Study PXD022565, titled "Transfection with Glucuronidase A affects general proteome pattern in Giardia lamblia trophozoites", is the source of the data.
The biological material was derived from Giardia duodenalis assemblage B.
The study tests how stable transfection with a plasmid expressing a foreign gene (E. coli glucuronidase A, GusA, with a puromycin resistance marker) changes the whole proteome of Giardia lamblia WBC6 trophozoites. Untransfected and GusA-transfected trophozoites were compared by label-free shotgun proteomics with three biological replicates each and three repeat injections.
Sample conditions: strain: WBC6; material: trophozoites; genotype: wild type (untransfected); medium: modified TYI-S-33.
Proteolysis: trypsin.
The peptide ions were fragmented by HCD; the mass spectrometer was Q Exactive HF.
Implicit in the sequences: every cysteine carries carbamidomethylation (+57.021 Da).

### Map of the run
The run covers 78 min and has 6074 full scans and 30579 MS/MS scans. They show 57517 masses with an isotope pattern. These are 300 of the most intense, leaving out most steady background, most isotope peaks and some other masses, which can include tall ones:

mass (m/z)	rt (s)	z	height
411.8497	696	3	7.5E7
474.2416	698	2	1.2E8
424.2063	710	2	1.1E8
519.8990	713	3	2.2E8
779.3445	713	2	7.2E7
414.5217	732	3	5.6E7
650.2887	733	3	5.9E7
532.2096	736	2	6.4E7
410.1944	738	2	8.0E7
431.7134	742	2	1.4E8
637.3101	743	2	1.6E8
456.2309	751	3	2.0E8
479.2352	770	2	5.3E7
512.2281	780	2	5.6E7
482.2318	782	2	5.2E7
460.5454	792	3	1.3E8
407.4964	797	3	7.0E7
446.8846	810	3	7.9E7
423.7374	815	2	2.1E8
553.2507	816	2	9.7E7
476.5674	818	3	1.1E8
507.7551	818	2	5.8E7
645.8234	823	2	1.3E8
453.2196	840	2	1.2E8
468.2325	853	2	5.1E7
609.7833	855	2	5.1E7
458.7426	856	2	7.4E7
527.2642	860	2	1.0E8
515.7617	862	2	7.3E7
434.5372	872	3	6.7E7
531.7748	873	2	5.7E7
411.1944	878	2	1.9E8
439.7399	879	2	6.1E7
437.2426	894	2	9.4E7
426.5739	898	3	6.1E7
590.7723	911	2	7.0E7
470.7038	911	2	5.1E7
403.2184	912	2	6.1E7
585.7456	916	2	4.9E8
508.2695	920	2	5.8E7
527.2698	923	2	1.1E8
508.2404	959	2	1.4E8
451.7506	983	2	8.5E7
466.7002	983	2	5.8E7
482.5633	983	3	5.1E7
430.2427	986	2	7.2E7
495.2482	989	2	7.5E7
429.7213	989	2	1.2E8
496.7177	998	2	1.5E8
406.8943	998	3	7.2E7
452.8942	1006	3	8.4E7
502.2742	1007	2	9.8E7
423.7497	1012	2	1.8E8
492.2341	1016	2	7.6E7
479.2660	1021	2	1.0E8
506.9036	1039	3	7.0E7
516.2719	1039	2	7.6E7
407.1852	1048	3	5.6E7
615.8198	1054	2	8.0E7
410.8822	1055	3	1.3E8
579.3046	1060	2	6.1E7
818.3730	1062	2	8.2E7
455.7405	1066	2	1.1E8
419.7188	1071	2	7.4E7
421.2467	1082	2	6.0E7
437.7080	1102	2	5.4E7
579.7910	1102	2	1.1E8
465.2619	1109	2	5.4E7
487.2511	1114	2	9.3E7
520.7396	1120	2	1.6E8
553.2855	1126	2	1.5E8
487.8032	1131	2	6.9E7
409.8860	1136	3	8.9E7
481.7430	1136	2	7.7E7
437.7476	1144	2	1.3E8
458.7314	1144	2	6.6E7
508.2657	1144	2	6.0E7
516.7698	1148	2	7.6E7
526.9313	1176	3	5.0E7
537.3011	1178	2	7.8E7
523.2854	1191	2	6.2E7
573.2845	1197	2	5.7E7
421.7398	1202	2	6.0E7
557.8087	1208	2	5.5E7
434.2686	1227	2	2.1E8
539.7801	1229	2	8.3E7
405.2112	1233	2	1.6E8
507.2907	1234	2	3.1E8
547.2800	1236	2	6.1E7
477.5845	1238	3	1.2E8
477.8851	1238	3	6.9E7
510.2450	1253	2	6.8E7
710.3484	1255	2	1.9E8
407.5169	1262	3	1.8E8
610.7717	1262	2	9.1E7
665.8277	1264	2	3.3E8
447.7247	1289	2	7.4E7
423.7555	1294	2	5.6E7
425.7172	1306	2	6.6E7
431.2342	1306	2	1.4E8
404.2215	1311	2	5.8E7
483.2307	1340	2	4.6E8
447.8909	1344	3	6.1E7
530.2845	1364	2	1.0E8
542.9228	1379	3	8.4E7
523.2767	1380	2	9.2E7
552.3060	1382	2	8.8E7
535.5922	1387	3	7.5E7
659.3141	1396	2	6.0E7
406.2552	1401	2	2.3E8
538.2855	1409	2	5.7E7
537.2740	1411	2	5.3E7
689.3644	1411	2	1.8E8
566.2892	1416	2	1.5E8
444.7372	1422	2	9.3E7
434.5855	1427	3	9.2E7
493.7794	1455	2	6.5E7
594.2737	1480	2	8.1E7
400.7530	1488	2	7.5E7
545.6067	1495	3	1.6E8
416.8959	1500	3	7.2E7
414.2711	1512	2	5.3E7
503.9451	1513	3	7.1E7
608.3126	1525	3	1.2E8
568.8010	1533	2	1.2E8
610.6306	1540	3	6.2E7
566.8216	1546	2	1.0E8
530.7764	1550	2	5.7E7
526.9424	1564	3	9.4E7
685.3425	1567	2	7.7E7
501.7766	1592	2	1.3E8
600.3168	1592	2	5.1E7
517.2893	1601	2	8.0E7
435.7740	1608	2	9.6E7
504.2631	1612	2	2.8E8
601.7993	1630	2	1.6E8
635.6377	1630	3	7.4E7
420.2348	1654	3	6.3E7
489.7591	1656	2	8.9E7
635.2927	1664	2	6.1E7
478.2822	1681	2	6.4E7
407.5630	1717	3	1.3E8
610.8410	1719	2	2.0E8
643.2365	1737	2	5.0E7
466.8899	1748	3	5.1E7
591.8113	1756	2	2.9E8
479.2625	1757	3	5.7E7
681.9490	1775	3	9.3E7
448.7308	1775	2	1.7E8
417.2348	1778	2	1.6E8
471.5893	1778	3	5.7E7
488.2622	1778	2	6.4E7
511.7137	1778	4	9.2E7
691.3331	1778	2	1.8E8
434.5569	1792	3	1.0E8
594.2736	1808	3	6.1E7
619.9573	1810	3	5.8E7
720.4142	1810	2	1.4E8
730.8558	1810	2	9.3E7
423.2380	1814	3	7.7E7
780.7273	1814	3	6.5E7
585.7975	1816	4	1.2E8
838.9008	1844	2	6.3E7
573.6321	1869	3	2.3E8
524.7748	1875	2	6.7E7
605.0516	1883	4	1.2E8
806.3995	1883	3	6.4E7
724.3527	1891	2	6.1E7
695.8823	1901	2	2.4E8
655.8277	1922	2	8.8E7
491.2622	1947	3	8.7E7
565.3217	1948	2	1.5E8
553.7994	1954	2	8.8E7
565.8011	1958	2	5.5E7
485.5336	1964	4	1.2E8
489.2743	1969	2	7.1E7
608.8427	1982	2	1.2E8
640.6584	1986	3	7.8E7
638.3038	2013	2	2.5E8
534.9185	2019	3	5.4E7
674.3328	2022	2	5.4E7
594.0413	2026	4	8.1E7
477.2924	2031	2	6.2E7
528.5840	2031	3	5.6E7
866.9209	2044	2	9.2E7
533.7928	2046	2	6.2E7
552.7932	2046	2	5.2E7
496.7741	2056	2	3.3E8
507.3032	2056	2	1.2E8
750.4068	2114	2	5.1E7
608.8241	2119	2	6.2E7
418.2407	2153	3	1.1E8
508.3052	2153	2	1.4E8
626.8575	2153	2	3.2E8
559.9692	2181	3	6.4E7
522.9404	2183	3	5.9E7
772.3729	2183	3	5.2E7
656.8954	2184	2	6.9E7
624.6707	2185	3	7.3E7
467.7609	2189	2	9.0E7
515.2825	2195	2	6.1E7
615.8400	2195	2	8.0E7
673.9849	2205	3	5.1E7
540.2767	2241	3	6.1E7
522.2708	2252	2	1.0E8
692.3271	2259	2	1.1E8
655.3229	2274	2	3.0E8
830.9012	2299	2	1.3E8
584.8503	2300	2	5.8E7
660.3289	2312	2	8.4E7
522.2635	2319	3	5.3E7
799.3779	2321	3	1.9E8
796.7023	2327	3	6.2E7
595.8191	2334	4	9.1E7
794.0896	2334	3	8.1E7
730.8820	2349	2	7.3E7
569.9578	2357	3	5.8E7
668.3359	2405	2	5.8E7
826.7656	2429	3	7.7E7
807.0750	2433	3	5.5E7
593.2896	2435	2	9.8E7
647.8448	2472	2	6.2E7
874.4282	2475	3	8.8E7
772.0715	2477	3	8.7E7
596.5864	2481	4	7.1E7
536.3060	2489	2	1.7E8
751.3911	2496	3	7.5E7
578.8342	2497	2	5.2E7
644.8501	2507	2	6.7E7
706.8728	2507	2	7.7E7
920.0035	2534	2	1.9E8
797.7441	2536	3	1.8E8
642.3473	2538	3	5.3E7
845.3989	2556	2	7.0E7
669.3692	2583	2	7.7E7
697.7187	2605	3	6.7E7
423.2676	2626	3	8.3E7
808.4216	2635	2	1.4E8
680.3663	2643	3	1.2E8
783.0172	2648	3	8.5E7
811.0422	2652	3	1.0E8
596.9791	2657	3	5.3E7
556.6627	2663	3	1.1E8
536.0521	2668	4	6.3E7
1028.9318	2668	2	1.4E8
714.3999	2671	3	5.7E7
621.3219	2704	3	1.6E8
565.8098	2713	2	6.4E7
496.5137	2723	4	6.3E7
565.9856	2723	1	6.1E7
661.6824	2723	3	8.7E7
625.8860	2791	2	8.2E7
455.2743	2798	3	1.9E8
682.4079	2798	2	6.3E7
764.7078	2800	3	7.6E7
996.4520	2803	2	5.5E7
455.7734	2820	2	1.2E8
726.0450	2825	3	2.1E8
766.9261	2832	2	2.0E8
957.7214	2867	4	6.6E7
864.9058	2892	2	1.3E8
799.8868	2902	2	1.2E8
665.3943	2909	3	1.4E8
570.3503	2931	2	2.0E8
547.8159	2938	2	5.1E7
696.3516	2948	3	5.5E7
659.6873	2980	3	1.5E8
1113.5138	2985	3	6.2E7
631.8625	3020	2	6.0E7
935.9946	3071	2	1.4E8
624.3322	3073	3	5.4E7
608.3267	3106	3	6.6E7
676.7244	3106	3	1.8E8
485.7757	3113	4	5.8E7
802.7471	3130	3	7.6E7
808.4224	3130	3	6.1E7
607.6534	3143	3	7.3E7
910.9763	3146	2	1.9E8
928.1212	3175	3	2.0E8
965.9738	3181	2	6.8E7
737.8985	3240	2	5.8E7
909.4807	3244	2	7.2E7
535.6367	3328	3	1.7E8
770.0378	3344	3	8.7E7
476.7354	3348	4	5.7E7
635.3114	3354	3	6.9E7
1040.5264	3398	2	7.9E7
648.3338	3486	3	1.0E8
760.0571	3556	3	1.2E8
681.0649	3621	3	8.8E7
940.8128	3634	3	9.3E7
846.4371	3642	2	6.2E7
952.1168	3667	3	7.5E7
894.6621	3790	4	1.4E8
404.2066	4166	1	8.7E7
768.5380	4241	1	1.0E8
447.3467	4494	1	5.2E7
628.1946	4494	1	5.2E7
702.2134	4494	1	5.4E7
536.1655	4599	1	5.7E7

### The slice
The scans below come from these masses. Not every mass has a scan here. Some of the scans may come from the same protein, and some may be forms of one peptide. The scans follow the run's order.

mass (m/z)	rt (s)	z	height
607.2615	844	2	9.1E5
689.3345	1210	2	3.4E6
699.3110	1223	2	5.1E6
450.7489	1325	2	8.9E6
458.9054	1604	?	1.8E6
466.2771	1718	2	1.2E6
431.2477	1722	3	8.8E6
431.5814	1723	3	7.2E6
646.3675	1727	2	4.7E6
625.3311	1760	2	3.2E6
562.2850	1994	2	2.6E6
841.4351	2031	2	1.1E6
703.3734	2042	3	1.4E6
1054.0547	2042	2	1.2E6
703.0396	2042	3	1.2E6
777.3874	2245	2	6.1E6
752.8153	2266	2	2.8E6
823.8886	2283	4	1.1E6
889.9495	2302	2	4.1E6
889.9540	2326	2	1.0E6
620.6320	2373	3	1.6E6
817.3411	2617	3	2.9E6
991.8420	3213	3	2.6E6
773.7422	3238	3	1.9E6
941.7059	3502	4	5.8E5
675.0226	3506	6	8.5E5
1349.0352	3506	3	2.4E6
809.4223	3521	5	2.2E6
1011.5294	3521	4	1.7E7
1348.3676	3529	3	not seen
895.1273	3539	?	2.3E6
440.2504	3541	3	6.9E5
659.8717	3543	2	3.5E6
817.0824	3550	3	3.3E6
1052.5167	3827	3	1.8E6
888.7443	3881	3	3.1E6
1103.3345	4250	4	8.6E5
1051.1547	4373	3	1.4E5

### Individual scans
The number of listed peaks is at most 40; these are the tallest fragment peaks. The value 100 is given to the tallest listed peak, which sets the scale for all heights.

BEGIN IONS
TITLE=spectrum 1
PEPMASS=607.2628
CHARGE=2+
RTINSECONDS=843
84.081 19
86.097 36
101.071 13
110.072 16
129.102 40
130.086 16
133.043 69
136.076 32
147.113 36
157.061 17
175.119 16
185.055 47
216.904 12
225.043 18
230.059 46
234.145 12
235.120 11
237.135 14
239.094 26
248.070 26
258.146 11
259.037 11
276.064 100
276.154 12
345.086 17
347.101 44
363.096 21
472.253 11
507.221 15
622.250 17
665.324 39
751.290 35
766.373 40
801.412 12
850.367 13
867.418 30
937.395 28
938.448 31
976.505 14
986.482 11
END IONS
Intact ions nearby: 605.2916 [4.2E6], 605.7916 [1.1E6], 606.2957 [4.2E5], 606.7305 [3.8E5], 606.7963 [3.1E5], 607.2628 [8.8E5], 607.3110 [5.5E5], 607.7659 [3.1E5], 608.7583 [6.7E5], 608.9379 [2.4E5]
Candidate sequences:
1. CDATTGPNSYK (0.99)
What each peak is:
* 84.081 = imm. K-NH3
* 129.102 = y1-H2O
* 130.086 = y1-NH3
* 133.043 = a1
* 136.076 = imm. Y
* 147.113 = y1
* 248.070 = a2
* 276.064 = b2
* 347.101 = b3
* 665.324 = y6
* 766.373 = y7
* 867.418 = y8
* 938.448 = y9
Probable co-eluting peptide: CDSVEDCAEK (2+, m/z 606.73): y2 276.154, b3 363.096, y4 507.221, y5 622.250, y6 751.290, y8 937.395

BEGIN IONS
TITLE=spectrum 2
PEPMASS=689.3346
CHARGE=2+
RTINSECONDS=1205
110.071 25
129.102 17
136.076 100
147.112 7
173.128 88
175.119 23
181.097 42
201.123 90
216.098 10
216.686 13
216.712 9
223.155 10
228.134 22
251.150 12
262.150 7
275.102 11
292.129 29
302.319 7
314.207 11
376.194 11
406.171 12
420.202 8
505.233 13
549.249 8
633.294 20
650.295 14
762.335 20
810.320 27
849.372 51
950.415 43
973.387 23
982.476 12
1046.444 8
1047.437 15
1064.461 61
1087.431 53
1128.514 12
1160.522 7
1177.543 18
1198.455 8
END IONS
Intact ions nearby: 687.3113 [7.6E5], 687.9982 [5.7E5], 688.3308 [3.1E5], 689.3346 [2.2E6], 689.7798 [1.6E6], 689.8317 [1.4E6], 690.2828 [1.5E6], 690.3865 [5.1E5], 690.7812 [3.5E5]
Candidate sequences:
1. SLLNTSEQENSR (0.99)
What each peak is:
* 173.128 = a2
* 175.119 = y1
* 201.123 = b2
* 216.098 = internal-NT
* 228.134 = internal-LN
* 262.150 = y2
* 314.207 = b3
* 376.194 = y3
* 505.233 = y4
* 633.294 = y5
* 762.335 = y6
* 849.372 = y7
* 950.415 = y8
* 1046.444 = y9-H2O
* 1047.437 = y9-NH3
* 1064.461 = y9
* 1160.522 = y10-NH3
* 1177.543 = y10
Probable co-eluting peptide: YQNYCTEMNR (2+, m/z 689.78): b2 292.129, b3 406.171, y3 420.202, y5 650.295, y6 810.320, y7 973.387, y8 1087.431

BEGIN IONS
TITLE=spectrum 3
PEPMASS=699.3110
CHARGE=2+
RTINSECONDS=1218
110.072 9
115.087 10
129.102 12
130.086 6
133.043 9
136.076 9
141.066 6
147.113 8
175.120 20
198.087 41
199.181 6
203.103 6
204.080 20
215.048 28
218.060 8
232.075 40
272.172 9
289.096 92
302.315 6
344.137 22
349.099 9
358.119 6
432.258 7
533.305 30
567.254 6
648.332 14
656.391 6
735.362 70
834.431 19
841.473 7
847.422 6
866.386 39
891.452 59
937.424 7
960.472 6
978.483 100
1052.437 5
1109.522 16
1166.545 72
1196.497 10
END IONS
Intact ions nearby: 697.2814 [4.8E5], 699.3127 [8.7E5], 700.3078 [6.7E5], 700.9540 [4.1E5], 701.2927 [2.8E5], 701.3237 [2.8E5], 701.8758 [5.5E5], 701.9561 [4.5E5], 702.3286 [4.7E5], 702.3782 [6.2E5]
Candidate sequences:
1. ACGMSGVSDTSAVR (0.99)
What each peak is:
* 133.043 = imm. C(cam)
* 175.120 = y1
* 204.080 = a2
* 218.060 = internal-CG
* 232.075 = b2
* 289.096 = b3
* 349.099 = internal-CGM
* 432.258 = y4
* 533.305 = y5
* 648.332 = y6
* 735.362 = y7
* 834.431 = y8
* 891.452 = y9
* 960.472 = y10-H2O
* 978.483 = y10
* 1109.522 = y11
* 1166.545 = y12
Probable co-eluting peptide: TTGSDAPAMSMSSR (2+, m/z 699.80): b2 203.103, y5 567.254, y8 866.386, y9 937.424, y12 1196.497

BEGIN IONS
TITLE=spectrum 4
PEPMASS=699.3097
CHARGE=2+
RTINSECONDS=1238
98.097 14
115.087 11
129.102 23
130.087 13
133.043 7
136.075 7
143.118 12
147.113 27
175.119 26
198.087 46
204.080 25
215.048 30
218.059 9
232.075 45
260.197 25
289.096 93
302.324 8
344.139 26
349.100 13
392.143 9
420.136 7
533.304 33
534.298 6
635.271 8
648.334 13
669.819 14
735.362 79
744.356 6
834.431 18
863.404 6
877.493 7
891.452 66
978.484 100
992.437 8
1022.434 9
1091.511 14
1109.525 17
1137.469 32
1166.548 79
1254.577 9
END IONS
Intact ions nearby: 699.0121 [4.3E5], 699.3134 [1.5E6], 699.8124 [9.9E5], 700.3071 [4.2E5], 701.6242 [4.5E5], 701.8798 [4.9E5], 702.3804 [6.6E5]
The same precursor as scan 3 and at about the same time. The peaks in common include scan 3's y5, y6, y7, y8, y9, y10, y11 and y12.
Candidate sequences:
1. ACGMSGVSDTSAVR (0.99)
What each peak is:
* 133.043 = imm. C(cam)
* 175.119 = y1
* 204.080 = a2
* 218.059 = internal-CG
* 232.075 = b2
* 289.096 = b3
* 349.100 = internal-CGM
* 392.143 = a4
* 420.136 = b4
* 533.304 = y5
* 648.334 = y6
* 735.362 = y7
* 834.431 = y8
* 891.452 = y9
* 978.484 = y10
* 1091.511 = y11-H2O
* 1109.525 = y11
* 1166.548 = y12

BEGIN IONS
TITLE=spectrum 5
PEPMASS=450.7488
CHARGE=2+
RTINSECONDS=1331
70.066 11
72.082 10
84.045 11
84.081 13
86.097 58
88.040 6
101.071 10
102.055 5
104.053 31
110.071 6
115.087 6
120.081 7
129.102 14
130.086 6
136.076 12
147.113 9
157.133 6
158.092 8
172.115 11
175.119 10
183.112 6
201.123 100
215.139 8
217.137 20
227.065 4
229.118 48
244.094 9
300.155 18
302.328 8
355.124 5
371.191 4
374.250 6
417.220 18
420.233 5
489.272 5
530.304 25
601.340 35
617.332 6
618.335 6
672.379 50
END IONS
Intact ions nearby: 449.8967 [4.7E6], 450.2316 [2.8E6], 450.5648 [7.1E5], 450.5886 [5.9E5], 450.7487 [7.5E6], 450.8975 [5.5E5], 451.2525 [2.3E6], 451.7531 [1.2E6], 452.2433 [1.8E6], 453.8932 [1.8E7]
Candidate sequences:
1. DLAALQNR (0.99)
Source protein: Sjogrens syndrome nuclear autoantigen 1-like protein (QR46_3125, A0A132NS29)
What each peak is:
* 84.045 = imm. Q-NH3
* 86.097 = imm. L/I
* 88.040 = a1
* 101.071 = imm. Q
* 158.092 = y1-NH3
* 175.119 = y1
* 201.123 = a2
* 229.118 = b2
* 300.155 = b3
* 371.191 = b4
* 417.220 = y3
* 530.304 = y4
* 601.340 = y5
* 672.379 = y6

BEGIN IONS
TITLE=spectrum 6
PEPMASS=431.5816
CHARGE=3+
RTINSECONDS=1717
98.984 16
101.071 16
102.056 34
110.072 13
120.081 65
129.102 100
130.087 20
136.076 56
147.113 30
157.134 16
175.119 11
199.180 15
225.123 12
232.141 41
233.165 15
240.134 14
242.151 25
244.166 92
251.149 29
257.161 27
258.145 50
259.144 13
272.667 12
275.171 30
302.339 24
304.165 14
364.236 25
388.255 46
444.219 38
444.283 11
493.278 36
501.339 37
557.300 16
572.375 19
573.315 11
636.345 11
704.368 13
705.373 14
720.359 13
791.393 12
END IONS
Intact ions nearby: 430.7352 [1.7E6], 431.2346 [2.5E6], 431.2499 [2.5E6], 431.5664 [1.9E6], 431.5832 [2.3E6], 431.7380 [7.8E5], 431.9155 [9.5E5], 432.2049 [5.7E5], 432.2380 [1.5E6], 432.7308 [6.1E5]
Candidate sequences:
1. YKELDAALIQK picked at isotope +1 (0.99)
Source protein: Sjogrens syndrome nuclear autoantigen 1-like protein (QR46_3125, A0A132NS29)
What each peak is:
* 101.071 = imm. Q
* 102.056 = imm. E
* 129.102 = y1-H2O
* 130.087 = y1-NH3
* 136.076 = imm. Y
* 147.113 = y1
* 257.161 = y2-H2O
* 258.145 = y2-NH3
* 275.171 = y2
* 388.255 = y3
* 501.339 = y4
* 572.375 = y5
* 573.315 = b10++
* 720.359 = b6
* 791.393 = b7

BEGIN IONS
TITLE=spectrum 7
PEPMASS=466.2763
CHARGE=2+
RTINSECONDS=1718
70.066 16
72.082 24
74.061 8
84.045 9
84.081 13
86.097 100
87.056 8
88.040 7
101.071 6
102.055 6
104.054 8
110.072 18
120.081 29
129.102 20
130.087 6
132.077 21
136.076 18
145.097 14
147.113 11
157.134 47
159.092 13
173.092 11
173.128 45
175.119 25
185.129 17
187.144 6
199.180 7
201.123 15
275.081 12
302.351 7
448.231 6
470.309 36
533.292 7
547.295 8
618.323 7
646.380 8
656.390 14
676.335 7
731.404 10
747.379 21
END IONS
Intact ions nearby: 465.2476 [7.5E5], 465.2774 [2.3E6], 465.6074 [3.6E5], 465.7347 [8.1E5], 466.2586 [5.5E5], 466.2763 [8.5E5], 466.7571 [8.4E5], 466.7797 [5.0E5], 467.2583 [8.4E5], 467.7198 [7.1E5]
Candidate sequences:
1. TAIISDIAK (0.99)
What each peak is:
* 74.061 = a1
* 84.081 = imm. K-NH3
* 86.097 = imm. L/I
* 88.040 = imm. D
* 129.102 = y1-H2O
* 130.087 = y1-NH3
* 145.097 = a2
* 147.113 = y1
* 173.092 = b2
* 201.123 = y2-NH3
* 533.292 = y5
* 646.380 = y6

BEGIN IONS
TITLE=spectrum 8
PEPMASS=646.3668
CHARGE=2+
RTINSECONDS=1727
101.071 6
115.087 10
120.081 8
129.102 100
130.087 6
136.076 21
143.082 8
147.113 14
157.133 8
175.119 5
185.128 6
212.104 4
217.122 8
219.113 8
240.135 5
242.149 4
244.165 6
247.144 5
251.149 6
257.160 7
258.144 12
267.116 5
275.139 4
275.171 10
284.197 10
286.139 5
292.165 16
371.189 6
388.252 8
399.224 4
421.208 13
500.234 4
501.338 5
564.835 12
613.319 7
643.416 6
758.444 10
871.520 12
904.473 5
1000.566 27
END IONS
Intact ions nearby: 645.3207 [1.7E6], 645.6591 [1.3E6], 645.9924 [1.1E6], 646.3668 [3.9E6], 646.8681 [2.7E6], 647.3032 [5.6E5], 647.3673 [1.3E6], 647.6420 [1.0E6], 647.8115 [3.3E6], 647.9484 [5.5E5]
Candidate sequences:
1. YKELDAALIQK (0.99)
Source protein: Sjogrens syndrome nuclear autoantigen 1-like protein (QR46_3125, A0A132NS29)
What each peak is:
* 101.071 = imm. Q
* 115.087 = internal-AA-CO
* 129.102 = y1-H2O
* 130.087 = y1-NH3
* 136.076 = imm. Y
* 143.082 = internal-AA
* 147.113 = y1
* 157.133 = internal-AL-CO
* 185.128 = internal-AL
* 242.149 = internal-IQ
* 257.160 = y2-H2O
* 258.144 = y2-NH3
* 275.139 = b2-NH3
* 275.171 = y2
* 292.165 = b2
* 388.252 = y3
* 421.208 = b3
* 501.338 = y4
* 564.835 = y10++
* 643.416 = y6
* 758.444 = y7
* 871.520 = y8
* 904.473 = b8
* 1000.566 = y9

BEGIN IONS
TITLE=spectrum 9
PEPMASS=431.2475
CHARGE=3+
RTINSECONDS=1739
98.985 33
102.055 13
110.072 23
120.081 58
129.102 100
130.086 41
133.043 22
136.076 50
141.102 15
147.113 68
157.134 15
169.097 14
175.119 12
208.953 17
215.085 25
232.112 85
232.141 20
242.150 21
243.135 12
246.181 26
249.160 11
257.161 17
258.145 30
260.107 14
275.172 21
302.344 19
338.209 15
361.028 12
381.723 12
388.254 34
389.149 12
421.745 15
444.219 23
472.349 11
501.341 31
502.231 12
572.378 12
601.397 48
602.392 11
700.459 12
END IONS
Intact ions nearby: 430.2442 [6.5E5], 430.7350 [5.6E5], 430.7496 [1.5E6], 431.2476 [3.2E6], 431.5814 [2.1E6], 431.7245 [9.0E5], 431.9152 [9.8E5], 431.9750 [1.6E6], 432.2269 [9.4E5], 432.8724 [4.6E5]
The same neutral mass as scan 8, in a different charge state and at about the same time. The peaks in common include scan 8's y1, y2, y3 and y4.
Candidate sequences:
1. YKELDAALIQK (0.99)
Source protein: Sjogrens syndrome nuclear autoantigen 1-like protein (QR46_3125, A0A132NS29)
What each peak is:
* 102.055 = imm. E
* 129.102 = y1-H2O
* 130.086 = y1-NH3
* 136.076 = imm. Y
* 147.113 = y1
* 257.161 = y2-H2O
* 258.145 = y2-NH3
* 275.172 = y2
* 388.254 = y3
* 501.341 = y4
* 572.378 = y5

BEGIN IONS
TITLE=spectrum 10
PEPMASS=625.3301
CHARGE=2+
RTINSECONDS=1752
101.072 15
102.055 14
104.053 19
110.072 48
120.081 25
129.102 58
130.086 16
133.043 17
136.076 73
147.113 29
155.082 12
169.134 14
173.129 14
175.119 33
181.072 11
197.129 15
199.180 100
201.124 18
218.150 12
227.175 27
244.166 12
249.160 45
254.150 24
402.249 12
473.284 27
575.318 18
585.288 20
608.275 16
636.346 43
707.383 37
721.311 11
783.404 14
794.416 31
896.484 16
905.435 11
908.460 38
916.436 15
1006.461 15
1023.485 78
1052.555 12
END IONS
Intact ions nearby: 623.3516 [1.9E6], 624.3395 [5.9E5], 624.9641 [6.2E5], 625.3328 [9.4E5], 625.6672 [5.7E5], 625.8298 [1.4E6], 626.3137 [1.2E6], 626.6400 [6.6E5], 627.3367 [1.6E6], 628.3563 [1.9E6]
Candidate sequences:
1. LLDNSAYALNR (0.99)
What each peak is:
* 136.076 = imm. Y
* 175.119 = y1
* 199.180 = a2
* 227.175 = b2
* 402.249 = y3
* 473.284 = y4
* 636.346 = y5
* 707.383 = y6
* 794.416 = y7
* 908.460 = y8
* 1006.461 = y9-NH3
* 1023.485 = y9

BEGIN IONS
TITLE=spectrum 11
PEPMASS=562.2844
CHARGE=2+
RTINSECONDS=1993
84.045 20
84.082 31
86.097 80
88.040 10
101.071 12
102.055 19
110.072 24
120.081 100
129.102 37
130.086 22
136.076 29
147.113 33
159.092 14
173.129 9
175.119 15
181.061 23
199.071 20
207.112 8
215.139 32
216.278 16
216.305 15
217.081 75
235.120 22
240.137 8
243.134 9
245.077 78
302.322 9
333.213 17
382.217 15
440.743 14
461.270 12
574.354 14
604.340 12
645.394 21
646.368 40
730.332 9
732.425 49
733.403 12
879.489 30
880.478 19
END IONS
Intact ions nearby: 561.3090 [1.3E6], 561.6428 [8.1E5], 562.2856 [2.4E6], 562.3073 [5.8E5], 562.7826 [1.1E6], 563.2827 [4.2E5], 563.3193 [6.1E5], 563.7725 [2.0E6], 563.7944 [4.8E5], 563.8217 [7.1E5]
Candidate sequences:
1. DEFSALQSVK (0.99)
What each peak is:
* 84.045 = imm. E-H2O
* 84.082 = imm. K-NH3
* 86.097 = imm. L/I
* 88.040 = a1
* 101.071 = imm. Q
* 102.055 = imm. E
* 120.081 = imm. F
* 129.102 = y1-H2O
* 130.086 = y1-NH3
* 147.113 = y1
* 217.081 = a2
* 245.077 = b2
* 333.213 = y3
* 461.270 = y4
* 574.354 = y5
* 645.394 = y6
* 732.425 = y7
* 879.489 = y8

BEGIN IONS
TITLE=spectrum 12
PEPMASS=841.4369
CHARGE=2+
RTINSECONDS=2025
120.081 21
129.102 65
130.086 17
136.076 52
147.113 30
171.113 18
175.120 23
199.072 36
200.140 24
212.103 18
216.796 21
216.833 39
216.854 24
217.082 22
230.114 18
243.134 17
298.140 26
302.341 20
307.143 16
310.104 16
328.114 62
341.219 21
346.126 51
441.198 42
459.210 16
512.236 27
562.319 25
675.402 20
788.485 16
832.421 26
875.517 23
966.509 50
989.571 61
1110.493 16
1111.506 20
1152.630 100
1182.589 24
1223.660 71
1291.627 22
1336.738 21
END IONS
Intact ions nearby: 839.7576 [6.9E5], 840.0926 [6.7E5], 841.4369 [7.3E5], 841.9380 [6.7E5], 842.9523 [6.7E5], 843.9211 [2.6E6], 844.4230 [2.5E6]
Candidate sequences:
1. ESELAYNSIIESAKK (0.99)
Source protein: Sjogrens syndrome nuclear autoantigen 1-like protein (QR46_3125, A0A132NS29)
What each peak is:
* 129.102 = y1-H2O
* 130.086 = y1-NH3
* 136.076 = imm. Y
* 147.113 = y1
* 199.072 = b2-H2O
* 200.140 = internal-AK
* 217.082 = b2
* 243.134 = internal-EL
* 328.114 = b3-H2O
* 346.126 = b3
* 441.198 = b4-H2O
* 459.210 = b4
* 512.236 = b5-H2O
* 562.319 = y5
* 675.402 = y6
* 788.485 = y7
* 832.421 = precursor-H2O++
* 875.517 = y8
* 989.571 = y9
* 1152.630 = y10
* 1223.660 = y11
* 1336.738 = y12

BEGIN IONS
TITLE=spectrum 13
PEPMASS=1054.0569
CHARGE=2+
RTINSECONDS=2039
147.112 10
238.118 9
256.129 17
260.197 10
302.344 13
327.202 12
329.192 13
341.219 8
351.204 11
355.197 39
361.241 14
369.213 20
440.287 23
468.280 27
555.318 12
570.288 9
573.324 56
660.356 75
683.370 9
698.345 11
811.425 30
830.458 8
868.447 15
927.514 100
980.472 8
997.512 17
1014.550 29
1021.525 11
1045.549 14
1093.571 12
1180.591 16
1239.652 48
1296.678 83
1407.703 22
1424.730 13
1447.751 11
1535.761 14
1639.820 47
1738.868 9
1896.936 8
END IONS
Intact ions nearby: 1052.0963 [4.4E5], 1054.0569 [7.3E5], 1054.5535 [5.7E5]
Candidate sequences:
1. IPSAVSQQGPQSPGISPDTLK (0.99)
What each peak is:
* 147.112 = y1
* 238.118 = internal-PSA-H2O
* 256.129 = internal-PSA
* 260.197 = y2
* 341.219 = a4
* 351.204 = b4-H2O
* 355.197 = internal-PSAV
* 361.241 = y3
* 369.213 = b4
* 440.287 = a5
* 468.280 = b5
* 555.318 = b6
* 570.288 = internal-PSAVSQ
* 573.324 = y5
* 660.356 = y6
* 683.370 = b7
* 811.425 = b8
* 830.458 = y8
* 868.447 = b9
* 927.514 = y9
* 997.512 = y20++
* 1014.550 = y10
* 1045.549 = precursor-NH3++
* 1093.571 = b11
* 1180.591 = b12
* 1239.652 = y12
* 1296.678 = y13
* 1407.703 = y14-NH3
* 1424.730 = y14
* 1447.751 = b15
* 1535.761 = y15-NH3
* 1639.820 = y16
* 1738.868 = y17
* 1896.936 = y19

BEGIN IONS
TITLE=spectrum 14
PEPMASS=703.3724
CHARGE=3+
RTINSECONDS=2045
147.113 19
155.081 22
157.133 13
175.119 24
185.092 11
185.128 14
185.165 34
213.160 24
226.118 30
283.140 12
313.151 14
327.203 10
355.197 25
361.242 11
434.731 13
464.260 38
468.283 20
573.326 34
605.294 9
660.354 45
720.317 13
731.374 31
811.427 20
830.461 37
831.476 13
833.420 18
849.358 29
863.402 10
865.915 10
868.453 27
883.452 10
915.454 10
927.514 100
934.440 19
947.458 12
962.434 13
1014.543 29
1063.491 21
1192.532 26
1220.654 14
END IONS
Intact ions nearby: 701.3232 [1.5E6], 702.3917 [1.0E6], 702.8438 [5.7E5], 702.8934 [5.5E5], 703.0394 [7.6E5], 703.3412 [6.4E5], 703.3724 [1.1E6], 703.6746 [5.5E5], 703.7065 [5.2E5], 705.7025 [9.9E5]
Candidate sequences:
1. IPSAVSQQGPQSPGISPDTLK picked at isotope +1 (0.99)
What each peak is:
* 147.113 = y1
* 155.081 = internal-GP
* 185.092 = internal-PS
* 226.118 = internal-PQ
* 283.140 = internal-QGP
* 313.151 = internal-PQS
* 355.197 = internal-PSAV
* 361.242 = y3
* 464.260 = y9++
* 468.283 = b5
* 573.326 = y5
* 660.354 = y6
* 811.427 = b8
* 830.461 = y8
* 868.453 = b9
* 927.514 = y9
* 1014.543 = y10

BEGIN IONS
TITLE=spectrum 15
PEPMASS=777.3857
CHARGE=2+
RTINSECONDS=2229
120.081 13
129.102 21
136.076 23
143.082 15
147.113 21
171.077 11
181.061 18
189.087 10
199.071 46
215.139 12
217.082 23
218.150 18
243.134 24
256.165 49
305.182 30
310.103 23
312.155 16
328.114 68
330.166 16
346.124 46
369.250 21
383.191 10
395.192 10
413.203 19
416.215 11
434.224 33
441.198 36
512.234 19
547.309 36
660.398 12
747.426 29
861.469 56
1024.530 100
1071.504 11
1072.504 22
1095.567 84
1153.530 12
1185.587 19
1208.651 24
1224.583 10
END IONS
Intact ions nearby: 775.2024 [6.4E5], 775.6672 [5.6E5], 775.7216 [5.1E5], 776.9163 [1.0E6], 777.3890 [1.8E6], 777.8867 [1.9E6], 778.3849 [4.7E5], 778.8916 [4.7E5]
Compared with scan 12, the neutral mass is about 128.10 Da lighter. Recurring here: that scan's b2, b3 and y1. Moved by the same mass: that scan's y5 to 434.224 (y4 here), y6 to 547.309 (y5 here), y7 to 660.398 (y6 here), y8 to 747.426 (y7 here), y9 to 861.469 (y8 here).
Candidate sequences:
1. ESELAYNSIIESAK (0.99)
Source protein: Sjogrens syndrome nuclear autoantigen 1-like protein (QR46_3125, A0A132NS29)
What each peak is:
* 129.102 = y1-H2O
* 136.076 = imm. Y
* 147.113 = y1
* 189.087 = a2
* 199.071 = b2-H2O
* 215.139 = internal-EL-CO
* 217.082 = b2
* 218.150 = y2
* 243.134 = internal-EL
* 305.182 = y3
* 312.155 = internal-SEL-H2O
* 328.114 = b3-H2O
* 330.166 = internal-SEL
* 346.124 = b3
* 416.215 = y4-H2O
* 434.224 = y4
* 441.198 = b4-H2O
* 512.234 = b5-H2O
* 547.309 = y5
* 660.398 = y6
* 747.426 = y7
* 861.469 = y8
* 1024.530 = y9
* 1095.567 = y10
* 1208.651 = y11

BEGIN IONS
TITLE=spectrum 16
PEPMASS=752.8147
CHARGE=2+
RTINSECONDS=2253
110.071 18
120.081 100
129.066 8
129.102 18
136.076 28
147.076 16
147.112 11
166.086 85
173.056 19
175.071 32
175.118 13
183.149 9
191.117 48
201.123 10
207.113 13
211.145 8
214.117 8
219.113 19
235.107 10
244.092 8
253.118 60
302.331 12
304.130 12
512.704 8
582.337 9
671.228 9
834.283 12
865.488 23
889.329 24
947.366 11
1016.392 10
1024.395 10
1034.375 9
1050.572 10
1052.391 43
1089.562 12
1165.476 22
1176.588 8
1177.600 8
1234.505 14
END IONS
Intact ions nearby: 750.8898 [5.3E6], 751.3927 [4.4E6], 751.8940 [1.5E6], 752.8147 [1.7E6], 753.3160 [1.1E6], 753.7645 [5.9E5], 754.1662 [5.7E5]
Candidate sequences:
1. AFSESDHDYISSF (0.99)
What each peak is:
* 110.071 = imm. H
* 120.081 = imm. F
* 136.076 = imm. Y
* 147.076 = internal-SS-CO
* 166.086 = y1
* 175.071 = internal-SS
* 191.117 = a2
* 201.123 = internal-IS
* 219.113 = b2
* 235.107 = y2-H2O
* 253.118 = y2
* 889.329 = b8
* 1024.395 = a9
* 1034.375 = b9-H2O
* 1052.391 = b9
* 1165.476 = b10
* 1234.505 = b11-H2O

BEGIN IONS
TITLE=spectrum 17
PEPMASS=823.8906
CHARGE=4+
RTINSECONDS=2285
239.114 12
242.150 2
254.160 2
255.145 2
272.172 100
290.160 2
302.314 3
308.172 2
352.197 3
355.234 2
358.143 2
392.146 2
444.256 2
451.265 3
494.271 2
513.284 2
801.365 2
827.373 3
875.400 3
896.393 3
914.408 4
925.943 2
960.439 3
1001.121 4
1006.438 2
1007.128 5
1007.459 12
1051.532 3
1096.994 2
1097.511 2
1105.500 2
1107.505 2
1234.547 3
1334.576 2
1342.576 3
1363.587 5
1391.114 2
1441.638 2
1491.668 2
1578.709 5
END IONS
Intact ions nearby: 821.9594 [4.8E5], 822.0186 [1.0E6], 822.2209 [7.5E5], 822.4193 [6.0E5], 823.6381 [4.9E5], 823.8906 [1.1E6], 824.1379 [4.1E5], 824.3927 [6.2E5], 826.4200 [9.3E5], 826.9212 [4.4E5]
Candidate sequences:
1. HTIVCTDSPMEAVSKEEVMCTTQLRDPR picked at isotope +2 (0.80)
2. HTIVCTDSPMEAVSKEEVMCTTQ[Deamidated]LRDPR picked at isotope +1 (0.05)
Either deamidation, or the instrument picked a heavier isotope.
What each peak is (top candidate):
* 239.114 = b2
* 242.150 = internal-QL
* 254.160 = y2-H2O
* 255.145 = y2-NH3
* 272.172 = y2
* 352.197 = b3
* 358.143 = internal-PME
* 451.265 = b4
* 827.373 = b7
* 896.393 = b8-H2O
* 914.408 = b8
* 1007.128 = b26+++
* 1007.459 = b18++
* 1097.511 = precursor+++
* 1342.576 = b12
* 1441.638 = b13

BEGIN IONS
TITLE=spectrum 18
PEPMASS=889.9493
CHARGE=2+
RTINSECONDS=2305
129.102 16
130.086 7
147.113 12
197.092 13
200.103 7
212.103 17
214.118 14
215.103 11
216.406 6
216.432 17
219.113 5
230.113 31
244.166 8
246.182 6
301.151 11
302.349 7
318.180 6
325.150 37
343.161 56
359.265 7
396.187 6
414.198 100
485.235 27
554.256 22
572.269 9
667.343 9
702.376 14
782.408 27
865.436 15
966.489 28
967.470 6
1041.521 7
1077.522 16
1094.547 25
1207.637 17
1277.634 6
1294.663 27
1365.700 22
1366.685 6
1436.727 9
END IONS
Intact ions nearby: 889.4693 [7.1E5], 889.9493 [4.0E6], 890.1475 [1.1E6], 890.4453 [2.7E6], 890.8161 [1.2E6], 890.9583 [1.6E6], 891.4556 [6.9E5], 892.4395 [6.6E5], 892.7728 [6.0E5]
Candidate sequences:
1. [Acetyl]-ATQAASLQTYNNDLVK (0.99)
Source protein: Sjogrens syndrome nuclear autoantigen 1-like protein (QR46_3125, A0A132NS29)
What each peak is:
* 129.102 = y1-H2O
* 130.086 = y1-NH3
* 147.113 = y1
* 197.092 = b2-H2O
* 200.103 = internal-QA
* 212.103 = internal-TQ-H2O
* 215.103 = b2
* 230.113 = internal-TQ
* 246.182 = y2
* 301.151 = internal-TQA
* 325.150 = b3-H2O
* 343.161 = b3
* 359.265 = y3
* 396.187 = b4-H2O
* 414.198 = b4
* 485.235 = b5
* 554.256 = b6-H2O
* 572.269 = b6
* 667.343 = b7-H2O
* 702.376 = y6
* 865.436 = y7
* 966.489 = y8
* 1077.522 = b10
* 1094.547 = y9
* 1207.637 = y10
* 1277.634 = y11-NH3
* 1294.663 = y11
* 1365.700 = y12
* 1436.727 = y13

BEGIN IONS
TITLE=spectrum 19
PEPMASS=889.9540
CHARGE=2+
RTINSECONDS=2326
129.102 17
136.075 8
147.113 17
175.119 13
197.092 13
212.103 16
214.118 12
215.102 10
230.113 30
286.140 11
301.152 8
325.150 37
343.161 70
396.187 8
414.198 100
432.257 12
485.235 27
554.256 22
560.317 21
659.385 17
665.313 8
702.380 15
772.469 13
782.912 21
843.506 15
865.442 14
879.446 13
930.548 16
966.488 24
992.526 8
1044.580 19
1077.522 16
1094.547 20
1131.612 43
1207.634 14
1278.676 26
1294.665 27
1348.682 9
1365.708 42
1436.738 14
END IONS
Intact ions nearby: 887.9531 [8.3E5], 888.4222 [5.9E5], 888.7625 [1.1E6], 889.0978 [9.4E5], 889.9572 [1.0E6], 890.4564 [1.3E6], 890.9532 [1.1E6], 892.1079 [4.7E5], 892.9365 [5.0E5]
The same precursor as scan 18 and at about the same time. Recurring here: that scan's y6, y7, y8, y9, y10, y11, y12 and y13.
Candidate sequences:
1. [Acetyl]-ATQAASLQTYNNDLVK (0.99)
Source protein: Sjogrens syndrome nuclear autoantigen 1-like protein (QR46_3125, A0A132NS29)
What each peak is:
* 129.102 = y1-H2O
* 136.075 = imm. Y
* 147.113 = y1
* 197.092 = b2-H2O
* 212.103 = internal-TQ-H2O
* 215.102 = b2
* 230.113 = internal-TQ
* 301.152 = internal-TQA
* 325.150 = b3-H2O
* 343.161 = b3
* 396.187 = b4-H2O
* 414.198 = b4
* 485.235 = b5
* 554.256 = b6-H2O
* 702.380 = y6
* 865.442 = y7
* 966.488 = y8
* 1077.522 = b10
* 1094.547 = y9
* 1207.634 = y10
* 1294.665 = y11
* 1348.682 = y12-NH3
* 1365.708 = y12
* 1436.738 = y13

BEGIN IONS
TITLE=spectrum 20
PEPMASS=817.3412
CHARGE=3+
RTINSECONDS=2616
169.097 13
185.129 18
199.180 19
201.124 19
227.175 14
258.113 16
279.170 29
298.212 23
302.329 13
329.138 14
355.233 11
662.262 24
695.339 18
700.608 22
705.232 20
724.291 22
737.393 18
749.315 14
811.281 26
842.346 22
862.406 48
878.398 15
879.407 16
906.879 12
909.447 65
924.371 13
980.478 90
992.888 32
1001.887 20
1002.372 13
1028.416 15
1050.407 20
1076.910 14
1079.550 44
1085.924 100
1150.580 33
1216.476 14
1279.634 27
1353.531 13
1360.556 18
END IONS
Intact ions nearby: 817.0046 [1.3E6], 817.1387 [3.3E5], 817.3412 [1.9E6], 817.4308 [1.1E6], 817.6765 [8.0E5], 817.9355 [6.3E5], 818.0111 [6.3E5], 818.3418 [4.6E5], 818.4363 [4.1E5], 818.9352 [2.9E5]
Candidate sequences:
1. APCCTDLHEYLHADEGDADLF picked at isotope +1 (0.90)
What each peak is:
* 169.097 = b2
* 279.170 = y2
* 705.232 = b6
* 749.315 = b12++
* 842.346 = b14++
* 992.888 = b17++
* 1028.416 = b18++
* 1076.910 = b19-H2O++
* 1085.924 = b19++
* 1360.556 = b11

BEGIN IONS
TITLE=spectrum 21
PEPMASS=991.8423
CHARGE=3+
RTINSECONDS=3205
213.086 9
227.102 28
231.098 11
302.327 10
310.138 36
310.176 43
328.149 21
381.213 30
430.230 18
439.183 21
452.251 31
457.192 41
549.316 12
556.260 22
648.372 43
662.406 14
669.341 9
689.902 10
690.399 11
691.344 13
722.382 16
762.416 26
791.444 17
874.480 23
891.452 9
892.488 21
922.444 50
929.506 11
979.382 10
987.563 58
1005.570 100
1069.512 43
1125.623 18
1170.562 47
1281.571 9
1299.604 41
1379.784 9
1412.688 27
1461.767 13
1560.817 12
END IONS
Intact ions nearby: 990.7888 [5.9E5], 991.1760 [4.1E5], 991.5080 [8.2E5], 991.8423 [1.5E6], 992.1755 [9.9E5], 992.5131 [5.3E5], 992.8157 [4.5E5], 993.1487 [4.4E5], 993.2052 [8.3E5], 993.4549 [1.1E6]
Candidate sequences:
1. VLAHQIETLPETEVLETFCNPVAAYK picked at isotope +1 (0.99)
What each peak is:
* 213.086 = internal-ET-H2O
* 227.102 = internal-PE
* 231.098 = internal-ET
* 310.138 = internal-PET-H2O
* 310.176 = y2
* 328.149 = internal-PET
* 381.213 = y3
* 452.251 = y4
* 457.192 = internal-PETE
* 549.316 = b5
* 556.260 = internal-PETEV
* 648.372 = y6
* 662.406 = b6
* 669.341 = internal-PETEVL
* 722.382 = b13-H2O++
* 762.416 = y7
* 791.444 = b7
* 874.480 = b8-H2O
* 892.488 = b8
* 922.444 = y8
* 987.563 = b9-H2O
* 1005.570 = b9
* 1069.512 = y9
* 1170.562 = y10
* 1299.604 = y11
* 1412.688 = y12
* 1461.767 = b13
* 1560.817 = b14

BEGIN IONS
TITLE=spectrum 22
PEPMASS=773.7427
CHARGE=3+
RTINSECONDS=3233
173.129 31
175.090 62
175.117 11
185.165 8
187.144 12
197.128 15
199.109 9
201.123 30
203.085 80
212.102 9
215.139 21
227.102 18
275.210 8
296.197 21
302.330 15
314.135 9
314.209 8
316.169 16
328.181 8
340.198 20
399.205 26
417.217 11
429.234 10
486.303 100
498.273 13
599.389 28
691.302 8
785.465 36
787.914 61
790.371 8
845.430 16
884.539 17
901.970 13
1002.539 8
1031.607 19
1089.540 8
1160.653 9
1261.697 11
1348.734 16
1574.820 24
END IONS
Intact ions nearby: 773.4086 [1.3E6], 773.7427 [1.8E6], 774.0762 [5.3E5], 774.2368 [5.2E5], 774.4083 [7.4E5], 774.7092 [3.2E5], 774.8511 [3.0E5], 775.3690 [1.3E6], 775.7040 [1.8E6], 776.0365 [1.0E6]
Candidate sequences:
1. AMLTVLDPESTEFVWLPNKK picked at isotope +1 (0.99)
What each peak is:
* 173.129 = internal-TV-CO
* 175.090 = a2
* 187.144 = internal-LT-CO
* 197.128 = internal-LT-H2O
* 199.109 = internal-PE-CO
* 201.123 = internal-TV
* 203.085 = b2
* 212.102 = internal-PN
* 215.139 = internal-LT
* 227.102 = internal-PE
* 275.210 = y2
* 296.197 = internal-LTV-H2O
* 314.135 = internal-PES
* 314.209 = internal-LTV
* 316.169 = b3
* 340.198 = internal-PNK
* 399.205 = b4-H2O
* 417.217 = b4
* 429.234 = internal-TVLD
* 486.303 = y4
* 498.273 = b5-H2O
* 599.389 = y5
* 785.465 = y6
* 787.914 = y13++
* 845.430 = y14++
* 884.539 = y7
* 901.970 = y15++
* 1031.607 = y8
* 1160.653 = y9
* 1261.697 = y10
* 1348.734 = y11
* 1574.820 = y13

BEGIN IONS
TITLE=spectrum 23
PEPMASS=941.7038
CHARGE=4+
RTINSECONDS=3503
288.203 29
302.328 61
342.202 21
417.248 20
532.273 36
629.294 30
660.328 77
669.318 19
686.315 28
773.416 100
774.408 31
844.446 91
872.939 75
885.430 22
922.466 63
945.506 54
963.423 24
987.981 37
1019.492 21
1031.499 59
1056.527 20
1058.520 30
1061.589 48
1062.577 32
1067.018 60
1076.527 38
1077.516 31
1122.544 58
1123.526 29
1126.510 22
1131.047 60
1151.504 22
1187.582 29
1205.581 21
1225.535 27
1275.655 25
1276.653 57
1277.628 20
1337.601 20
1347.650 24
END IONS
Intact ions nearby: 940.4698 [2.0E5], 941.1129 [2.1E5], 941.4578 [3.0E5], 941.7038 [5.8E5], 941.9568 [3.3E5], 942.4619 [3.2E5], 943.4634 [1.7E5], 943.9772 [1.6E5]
Candidate sequences:
1. QKEAELDELSNMIQASMVGPDKAAEMTALQDEIR picked at isotope +2 (0.60)
2. QKEAELDELSN[Deamidated]MIQASMVGPDKAAEMTALQDEIR picked at isotope +1 (0.35)
Either deamidation, or the instrument picked a heavier isotope.
What each peak is (top candidate):
* 288.203 = y2
* 417.248 = y3
* 532.273 = y4
* 629.294 = b11++
* 660.328 = y5
* 686.315 = b12-NH3++
* 773.416 = y6
* 844.446 = y7
* 872.939 = y16++
* 885.430 = b16-H2O++
* 922.466 = y17++
* 945.506 = y8
* 987.981 = y18++
* 1031.499 = y19++
* 1056.527 = b9
* 1058.520 = y9-H2O
* 1067.018 = y20++
* 1076.527 = y9
* 1077.516 = b30+++
* 1122.544 = y21-NH3++
* 1126.510 = b10-NH3
* 1131.047 = y21++
* 1187.582 = y22++
* 1205.581 = y10
* 1347.650 = y12

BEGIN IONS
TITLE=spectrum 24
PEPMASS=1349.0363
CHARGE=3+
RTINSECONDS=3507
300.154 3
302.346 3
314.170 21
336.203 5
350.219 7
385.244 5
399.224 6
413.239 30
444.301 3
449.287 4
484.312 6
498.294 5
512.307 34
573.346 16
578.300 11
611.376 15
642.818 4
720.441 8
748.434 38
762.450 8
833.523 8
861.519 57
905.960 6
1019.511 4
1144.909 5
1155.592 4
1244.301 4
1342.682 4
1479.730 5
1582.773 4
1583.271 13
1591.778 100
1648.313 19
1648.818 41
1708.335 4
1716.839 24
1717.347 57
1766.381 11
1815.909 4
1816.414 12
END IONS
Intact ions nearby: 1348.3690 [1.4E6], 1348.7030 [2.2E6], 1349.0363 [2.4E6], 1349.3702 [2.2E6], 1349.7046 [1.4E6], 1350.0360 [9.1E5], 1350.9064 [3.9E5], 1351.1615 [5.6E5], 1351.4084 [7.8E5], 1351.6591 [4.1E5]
Candidate sequences:
1. AEIVVVHLPQGTSFLTSLNPEGNLLEEPICPDELRR picked at isotope +2 (0.85)
What each peak is:
* 314.170 = b3
* 336.203 = internal-VVH
* 350.219 = internal-VHL
* 385.244 = a4
* 413.239 = b4
* 444.301 = y3
* 449.287 = internal-VVHL
* 484.312 = a5
* 512.307 = b5
* 573.346 = y4
* 578.300 = y9++
* 611.376 = b6
* 642.818 = y10++
* 720.441 = a7
* 748.434 = b7
* 833.523 = a8
* 861.519 = b8
* 905.960 = y15++
* 1155.592 = y9
* 1342.682 = precursor-NH3+++
* 1582.773 = y28-H2O++
* 1583.271 = y28-NH3++
* 1591.778 = y28++
* 1708.335 = y30-NH3++
* 1766.381 = y31++

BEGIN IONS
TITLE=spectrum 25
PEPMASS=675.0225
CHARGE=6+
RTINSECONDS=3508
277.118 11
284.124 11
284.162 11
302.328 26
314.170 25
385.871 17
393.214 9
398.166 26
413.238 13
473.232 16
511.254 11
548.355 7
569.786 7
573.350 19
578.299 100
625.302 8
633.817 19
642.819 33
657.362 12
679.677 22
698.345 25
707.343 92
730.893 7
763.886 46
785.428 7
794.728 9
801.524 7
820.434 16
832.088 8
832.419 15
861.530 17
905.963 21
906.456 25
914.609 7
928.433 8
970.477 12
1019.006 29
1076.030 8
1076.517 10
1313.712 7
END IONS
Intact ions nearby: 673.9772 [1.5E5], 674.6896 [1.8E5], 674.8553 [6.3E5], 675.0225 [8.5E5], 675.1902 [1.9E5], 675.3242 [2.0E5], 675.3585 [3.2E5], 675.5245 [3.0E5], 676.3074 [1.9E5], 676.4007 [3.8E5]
Candidate sequences:
1. AEIVVVHLPQGTSFLTSLNPEGNLLEEPICPDELRR picked at isotope +2 (0.85)
What each peak is:
* 284.124 = internal-PEG
* 314.170 = b3
* 385.871 = y9+++
* 393.214 = y6++
* 398.166 = internal-NPEG
* 413.238 = b4
* 473.232 = y7++
* 511.254 = internal-PEGNL
* 569.786 = y9-NH3++
* 573.350 = y4
* 578.299 = y9++
* 633.817 = y10-H2O++
* 642.819 = y10++
* 657.362 = b13-H2O++
* 679.677 = y17+++
* 698.345 = y11-H2O++
* 707.343 = y11++
* 730.893 = b14-H2O++
* 763.886 = y12++
* 785.428 = y6
* 820.434 = y13++
* 861.530 = b8
* 905.963 = y15++
* 928.433 = y7-NH3
* 970.477 = y16++
* 1019.006 = y17++
* 1076.030 = y18++
* 1313.712 = b13-H2O

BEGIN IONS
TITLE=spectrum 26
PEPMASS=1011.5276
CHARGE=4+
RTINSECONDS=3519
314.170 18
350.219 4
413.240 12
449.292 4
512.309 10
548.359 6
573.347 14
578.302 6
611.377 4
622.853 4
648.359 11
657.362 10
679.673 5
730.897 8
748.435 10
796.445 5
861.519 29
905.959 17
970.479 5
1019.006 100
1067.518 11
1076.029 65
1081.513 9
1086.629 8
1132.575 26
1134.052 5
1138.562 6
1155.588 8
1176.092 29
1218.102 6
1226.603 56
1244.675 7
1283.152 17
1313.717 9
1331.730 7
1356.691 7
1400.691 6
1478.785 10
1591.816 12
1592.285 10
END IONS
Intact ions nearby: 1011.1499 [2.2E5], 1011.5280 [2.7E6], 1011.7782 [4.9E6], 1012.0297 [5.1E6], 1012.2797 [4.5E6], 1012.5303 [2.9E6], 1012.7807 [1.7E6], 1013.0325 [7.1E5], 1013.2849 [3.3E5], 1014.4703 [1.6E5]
Candidate sequences:
1. AEIVVVHLPQGTSFLTSLNPEGNLLEEPICPDELRR (0.99)
What each peak is:
* 314.170 = b3
* 350.219 = internal-VHL
* 413.240 = b4
* 512.309 = b5
* 573.347 = y4
* 578.302 = y9++
* 611.377 = b6
* 622.853 = b12++
* 657.362 = b13-H2O++
* 679.673 = y17+++
* 730.897 = b14-H2O++
* 748.435 = b7
* 796.445 = b15++
* 861.519 = b8
* 905.959 = y15++
* 970.479 = y16++
* 1019.006 = y17++
* 1067.518 = y18-NH3++
* 1076.029 = y18++
* 1086.629 = b10
* 1132.575 = y19++
* 1138.562 = y9-NH3
* 1155.588 = y9
* 1176.092 = y20++
* 1218.102 = y21-NH3++
* 1226.603 = y21++
* 1283.152 = y22++
* 1313.717 = b13-H2O
* 1331.730 = b13
* 1356.691 = y23++

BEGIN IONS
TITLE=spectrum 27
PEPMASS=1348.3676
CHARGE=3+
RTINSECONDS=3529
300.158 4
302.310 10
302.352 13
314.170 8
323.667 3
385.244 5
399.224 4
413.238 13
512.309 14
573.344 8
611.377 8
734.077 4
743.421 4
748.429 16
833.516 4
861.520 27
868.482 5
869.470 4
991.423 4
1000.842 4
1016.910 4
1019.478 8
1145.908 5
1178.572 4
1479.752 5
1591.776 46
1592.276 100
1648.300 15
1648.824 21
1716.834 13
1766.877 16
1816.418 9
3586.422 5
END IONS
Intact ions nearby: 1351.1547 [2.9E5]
Same neutral mass as scan 26, at another charge and at about the same time. The peaks in common include that scan's b3, b4, b5, b6, b7, b8 and y4.
Candidate sequences:
1. AEIVVVHLPQGTSFLTSLNPEGNLLEEPICPDELRR (0.60)
What each peak is:
* 314.170 = b3
* 385.244 = a4
* 413.238 = b4
* 512.309 = b5
* 573.344 = y4
* 611.377 = b6
* 748.429 = b7
* 833.516 = a8
* 861.520 = b8
* 1591.776 = y28++
* 1592.276 = y28++ isotope
* 1716.834 = y30++

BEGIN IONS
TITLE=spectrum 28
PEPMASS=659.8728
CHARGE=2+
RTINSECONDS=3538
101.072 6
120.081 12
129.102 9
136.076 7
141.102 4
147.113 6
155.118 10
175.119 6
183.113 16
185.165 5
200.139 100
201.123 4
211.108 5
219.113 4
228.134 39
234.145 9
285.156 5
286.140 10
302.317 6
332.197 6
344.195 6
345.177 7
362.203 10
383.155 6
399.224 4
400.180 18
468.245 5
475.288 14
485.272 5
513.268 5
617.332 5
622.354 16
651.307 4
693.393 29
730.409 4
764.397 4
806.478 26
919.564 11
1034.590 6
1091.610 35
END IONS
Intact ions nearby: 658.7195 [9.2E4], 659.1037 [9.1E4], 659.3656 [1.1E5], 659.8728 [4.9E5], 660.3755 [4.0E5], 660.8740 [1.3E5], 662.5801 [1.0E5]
Candidate sequences:
1. NLGDIIAFLQSK (0.99)
What each peak is:
* 101.072 = imm. Q
* 120.081 = imm. F
* 129.102 = y1-H2O
* 147.113 = y1
* 200.139 = a2
* 211.108 = b2-NH3
* 219.113 = internal-AF
* 228.134 = b2
* 234.145 = y2
* 285.156 = b3
* 286.140 = internal-LGD
* 332.197 = internal-IAF
* 344.195 = y3-H2O
* 345.177 = y3-NH3
* 362.203 = y3
* 383.155 = b4-NH3
* 399.224 = internal-LGDI
* 400.180 = b4
* 475.288 = y4
* 485.272 = a5
* 513.268 = b5
* 622.354 = y5
* 693.393 = y6
* 806.478 = y7
* 919.564 = y8
* 1034.590 = y9
* 1091.610 = y10

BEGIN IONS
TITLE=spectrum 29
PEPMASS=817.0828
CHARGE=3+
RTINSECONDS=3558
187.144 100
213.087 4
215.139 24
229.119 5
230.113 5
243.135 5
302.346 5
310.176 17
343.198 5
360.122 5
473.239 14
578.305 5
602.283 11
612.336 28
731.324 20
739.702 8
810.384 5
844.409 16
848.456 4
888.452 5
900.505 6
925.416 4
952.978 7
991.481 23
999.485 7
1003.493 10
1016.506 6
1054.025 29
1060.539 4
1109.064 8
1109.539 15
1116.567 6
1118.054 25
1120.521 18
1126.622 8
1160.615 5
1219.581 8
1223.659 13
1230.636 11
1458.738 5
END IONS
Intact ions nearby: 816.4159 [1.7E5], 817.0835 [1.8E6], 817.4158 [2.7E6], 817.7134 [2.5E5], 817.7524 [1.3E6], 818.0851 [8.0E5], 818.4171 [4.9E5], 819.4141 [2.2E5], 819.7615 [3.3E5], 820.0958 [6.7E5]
Candidate sequences:
1. TLQTTFRPDVAVEFIEEYYK (0.99)
What each peak is:
* 187.144 = a2
* 213.087 = internal-PD
* 215.139 = b2
* 229.119 = internal-VE
* 230.113 = internal-QT
* 243.135 = internal-IE
* 310.176 = y2
* 343.198 = b3
* 473.239 = y3
* 602.283 = y4
* 731.324 = y5
* 844.409 = y6
* 848.456 = b7
* 952.978 = y15++
* 991.481 = y7
* 1003.493 = y16++
* 1054.025 = y17++
* 1060.539 = b9
* 1109.064 = y18-H2O++
* 1109.539 = y18-NH3++
* 1118.054 = y18++
* 1120.521 = y8
* 1219.581 = y9
* 1230.636 = b11
* 1458.738 = b13

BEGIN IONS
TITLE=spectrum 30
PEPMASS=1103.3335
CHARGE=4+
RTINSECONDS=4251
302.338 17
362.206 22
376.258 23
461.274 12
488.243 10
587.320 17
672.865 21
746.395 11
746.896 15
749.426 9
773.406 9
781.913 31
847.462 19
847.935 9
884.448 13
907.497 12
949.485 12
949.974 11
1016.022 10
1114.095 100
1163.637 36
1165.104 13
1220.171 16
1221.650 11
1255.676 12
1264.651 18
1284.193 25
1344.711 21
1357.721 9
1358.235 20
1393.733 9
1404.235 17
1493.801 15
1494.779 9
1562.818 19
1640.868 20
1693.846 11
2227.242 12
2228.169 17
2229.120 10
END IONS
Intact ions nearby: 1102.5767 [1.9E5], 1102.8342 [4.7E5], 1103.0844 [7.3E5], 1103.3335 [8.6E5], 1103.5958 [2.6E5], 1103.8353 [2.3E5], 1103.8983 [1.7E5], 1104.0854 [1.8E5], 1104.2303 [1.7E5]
Candidate sequences:
1. TFLVTERPTIADFAMFGALVPVYGAVFTKEEVSAFVNLTR picked at isotope +3 (0.90)
What each peak is:
* 362.206 = b3
* 461.274 = b4
* 587.320 = internal-PVYGAV
* 672.865 = b12++
* 746.395 = b13++
* 746.896 = b13++ isotope
* 749.426 = y6
* 773.406 = b14-NH3++
* 781.913 = b14++
* 847.462 = b7
* 907.497 = y8
* 949.485 = b17++
* 1016.022 = y18++
* 1114.095 = y20++
* 1163.637 = y21++
* 1220.171 = y22++
* 1255.676 = y23++
* 1264.651 = y11
* 1284.193 = y24++
* 1344.711 = b12
* 1357.721 = y25++
* 1493.801 = y13
* 1562.818 = b14
* 1640.868 = y14
* 1693.846 = b15

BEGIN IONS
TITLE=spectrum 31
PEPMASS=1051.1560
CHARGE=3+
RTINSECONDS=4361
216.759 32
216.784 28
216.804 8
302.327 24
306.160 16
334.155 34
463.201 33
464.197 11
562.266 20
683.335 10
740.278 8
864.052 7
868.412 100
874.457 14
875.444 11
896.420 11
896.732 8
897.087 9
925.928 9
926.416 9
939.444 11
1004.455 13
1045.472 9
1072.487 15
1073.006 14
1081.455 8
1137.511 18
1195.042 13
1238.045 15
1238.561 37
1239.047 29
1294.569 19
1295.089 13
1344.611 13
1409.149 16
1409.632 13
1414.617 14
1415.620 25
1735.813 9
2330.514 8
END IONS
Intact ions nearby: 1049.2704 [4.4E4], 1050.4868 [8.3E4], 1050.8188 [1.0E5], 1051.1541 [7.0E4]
Candidate sequences: no confident match

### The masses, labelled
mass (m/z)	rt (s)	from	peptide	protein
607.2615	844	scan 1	CDATTGPNSYK	-
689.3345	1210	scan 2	SLLNTSEQENSR	-
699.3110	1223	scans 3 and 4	ACGMSGVSDTSAVR	-
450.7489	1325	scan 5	DLAALQNR	Sjogrens syndrome nuclear autoantigen 1-like protein (A0A132NS29)
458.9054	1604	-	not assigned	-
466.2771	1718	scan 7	TAIISDIAK	-
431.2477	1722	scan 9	YKELDAALIQK	Sjogrens syndrome nuclear autoantigen 1-like protein (A0A132NS29)
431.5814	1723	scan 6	YKELDAALIQK picked at isotope +1	Sjogrens syndrome nuclear autoantigen 1-like protein (A0A132NS29)
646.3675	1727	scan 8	YKELDAALIQK	Sjogrens syndrome nuclear autoantigen 1-like protein (A0A132NS29)
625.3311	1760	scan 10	LLDNSAYALNR	-
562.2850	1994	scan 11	DEFSALQSVK	-
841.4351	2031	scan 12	ESELAYNSIIESAKK	Sjogrens syndrome nuclear autoantigen 1-like protein (A0A132NS29)
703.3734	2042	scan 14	IPSAVSQQGPQSPGISPDTLK picked at isotope +1	-
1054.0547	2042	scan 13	IPSAVSQQGPQSPGISPDTLK	-
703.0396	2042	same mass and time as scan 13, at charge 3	IPSAVSQQGPQSPGISPDTLK	-
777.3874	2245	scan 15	ESELAYNSIIESAK	Sjogrens syndrome nuclear autoantigen 1-like protein (A0A132NS29)
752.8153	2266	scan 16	AFSESDHDYISSF	-
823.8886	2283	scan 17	HTIVCTDSPMEAVSKEEVMCTTQLRDPR picked at isotope +2 (uncertain)	-
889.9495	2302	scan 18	[Acetyl]-ATQAASLQTYNNDLVK	Sjogrens syndrome nuclear autoantigen 1-like protein (A0A132NS29)
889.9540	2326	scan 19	[Acetyl]-ATQAASLQTYNNDLVK	Sjogrens syndrome nuclear autoantigen 1-like protein (A0A132NS29)
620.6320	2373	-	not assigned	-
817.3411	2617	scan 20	APCCTDLHEYLHADEGDADLF picked at isotope +1	-
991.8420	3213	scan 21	VLAHQIETLPETEVLETFCNPVAAYK picked at isotope +1	-
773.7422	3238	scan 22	AMLTVLDPESTEFVWLPNKK picked at isotope +1	-
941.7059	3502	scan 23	QKEAELDELSNMIQASMVGPDKAAEMTALQDEIR picked at isotope +2 (uncertain)	-
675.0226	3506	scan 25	AEIVVVHLPQGTSFLTSLNPEGNLLEEPICPDELRR picked at isotope +2	-
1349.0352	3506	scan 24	AEIVVVHLPQGTSFLTSLNPEGNLLEEPICPDELRR picked at isotope +2	-
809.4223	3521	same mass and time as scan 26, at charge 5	AEIVVVHLPQGTSFLTSLNPEGNLLEEPICPDELRR	-
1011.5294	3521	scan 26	AEIVVVHLPQGTSFLTSLNPEGNLLEEPICPDELRR	-
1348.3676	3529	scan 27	AEIVVVHLPQGTSFLTSLNPEGNLLEEPICPDELRR (uncertain)	-
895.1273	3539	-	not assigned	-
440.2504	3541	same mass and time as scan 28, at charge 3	NLGDIIAFLQSK	-
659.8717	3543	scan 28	NLGDIIAFLQSK	-
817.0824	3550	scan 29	TLQTTFRPDVAVEFIEEYYK	-
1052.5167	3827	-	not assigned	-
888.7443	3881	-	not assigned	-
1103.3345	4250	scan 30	TFLVTERPTIADFAMFGALVPVYGAVFTKEEVSAFVNLTR picked at isotope +3	-
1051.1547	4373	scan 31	not assigned	-

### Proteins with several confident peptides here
- Scans 5, 6, 8, 9, 12, 15, 18 and 19: 5 peptides of Sjogrens syndrome nuclear autoantigen 1-like protein (QR46_3125, A0A132NS29). These scans cover residues 6-21, 50-68 and 81-95 of its 110 residues.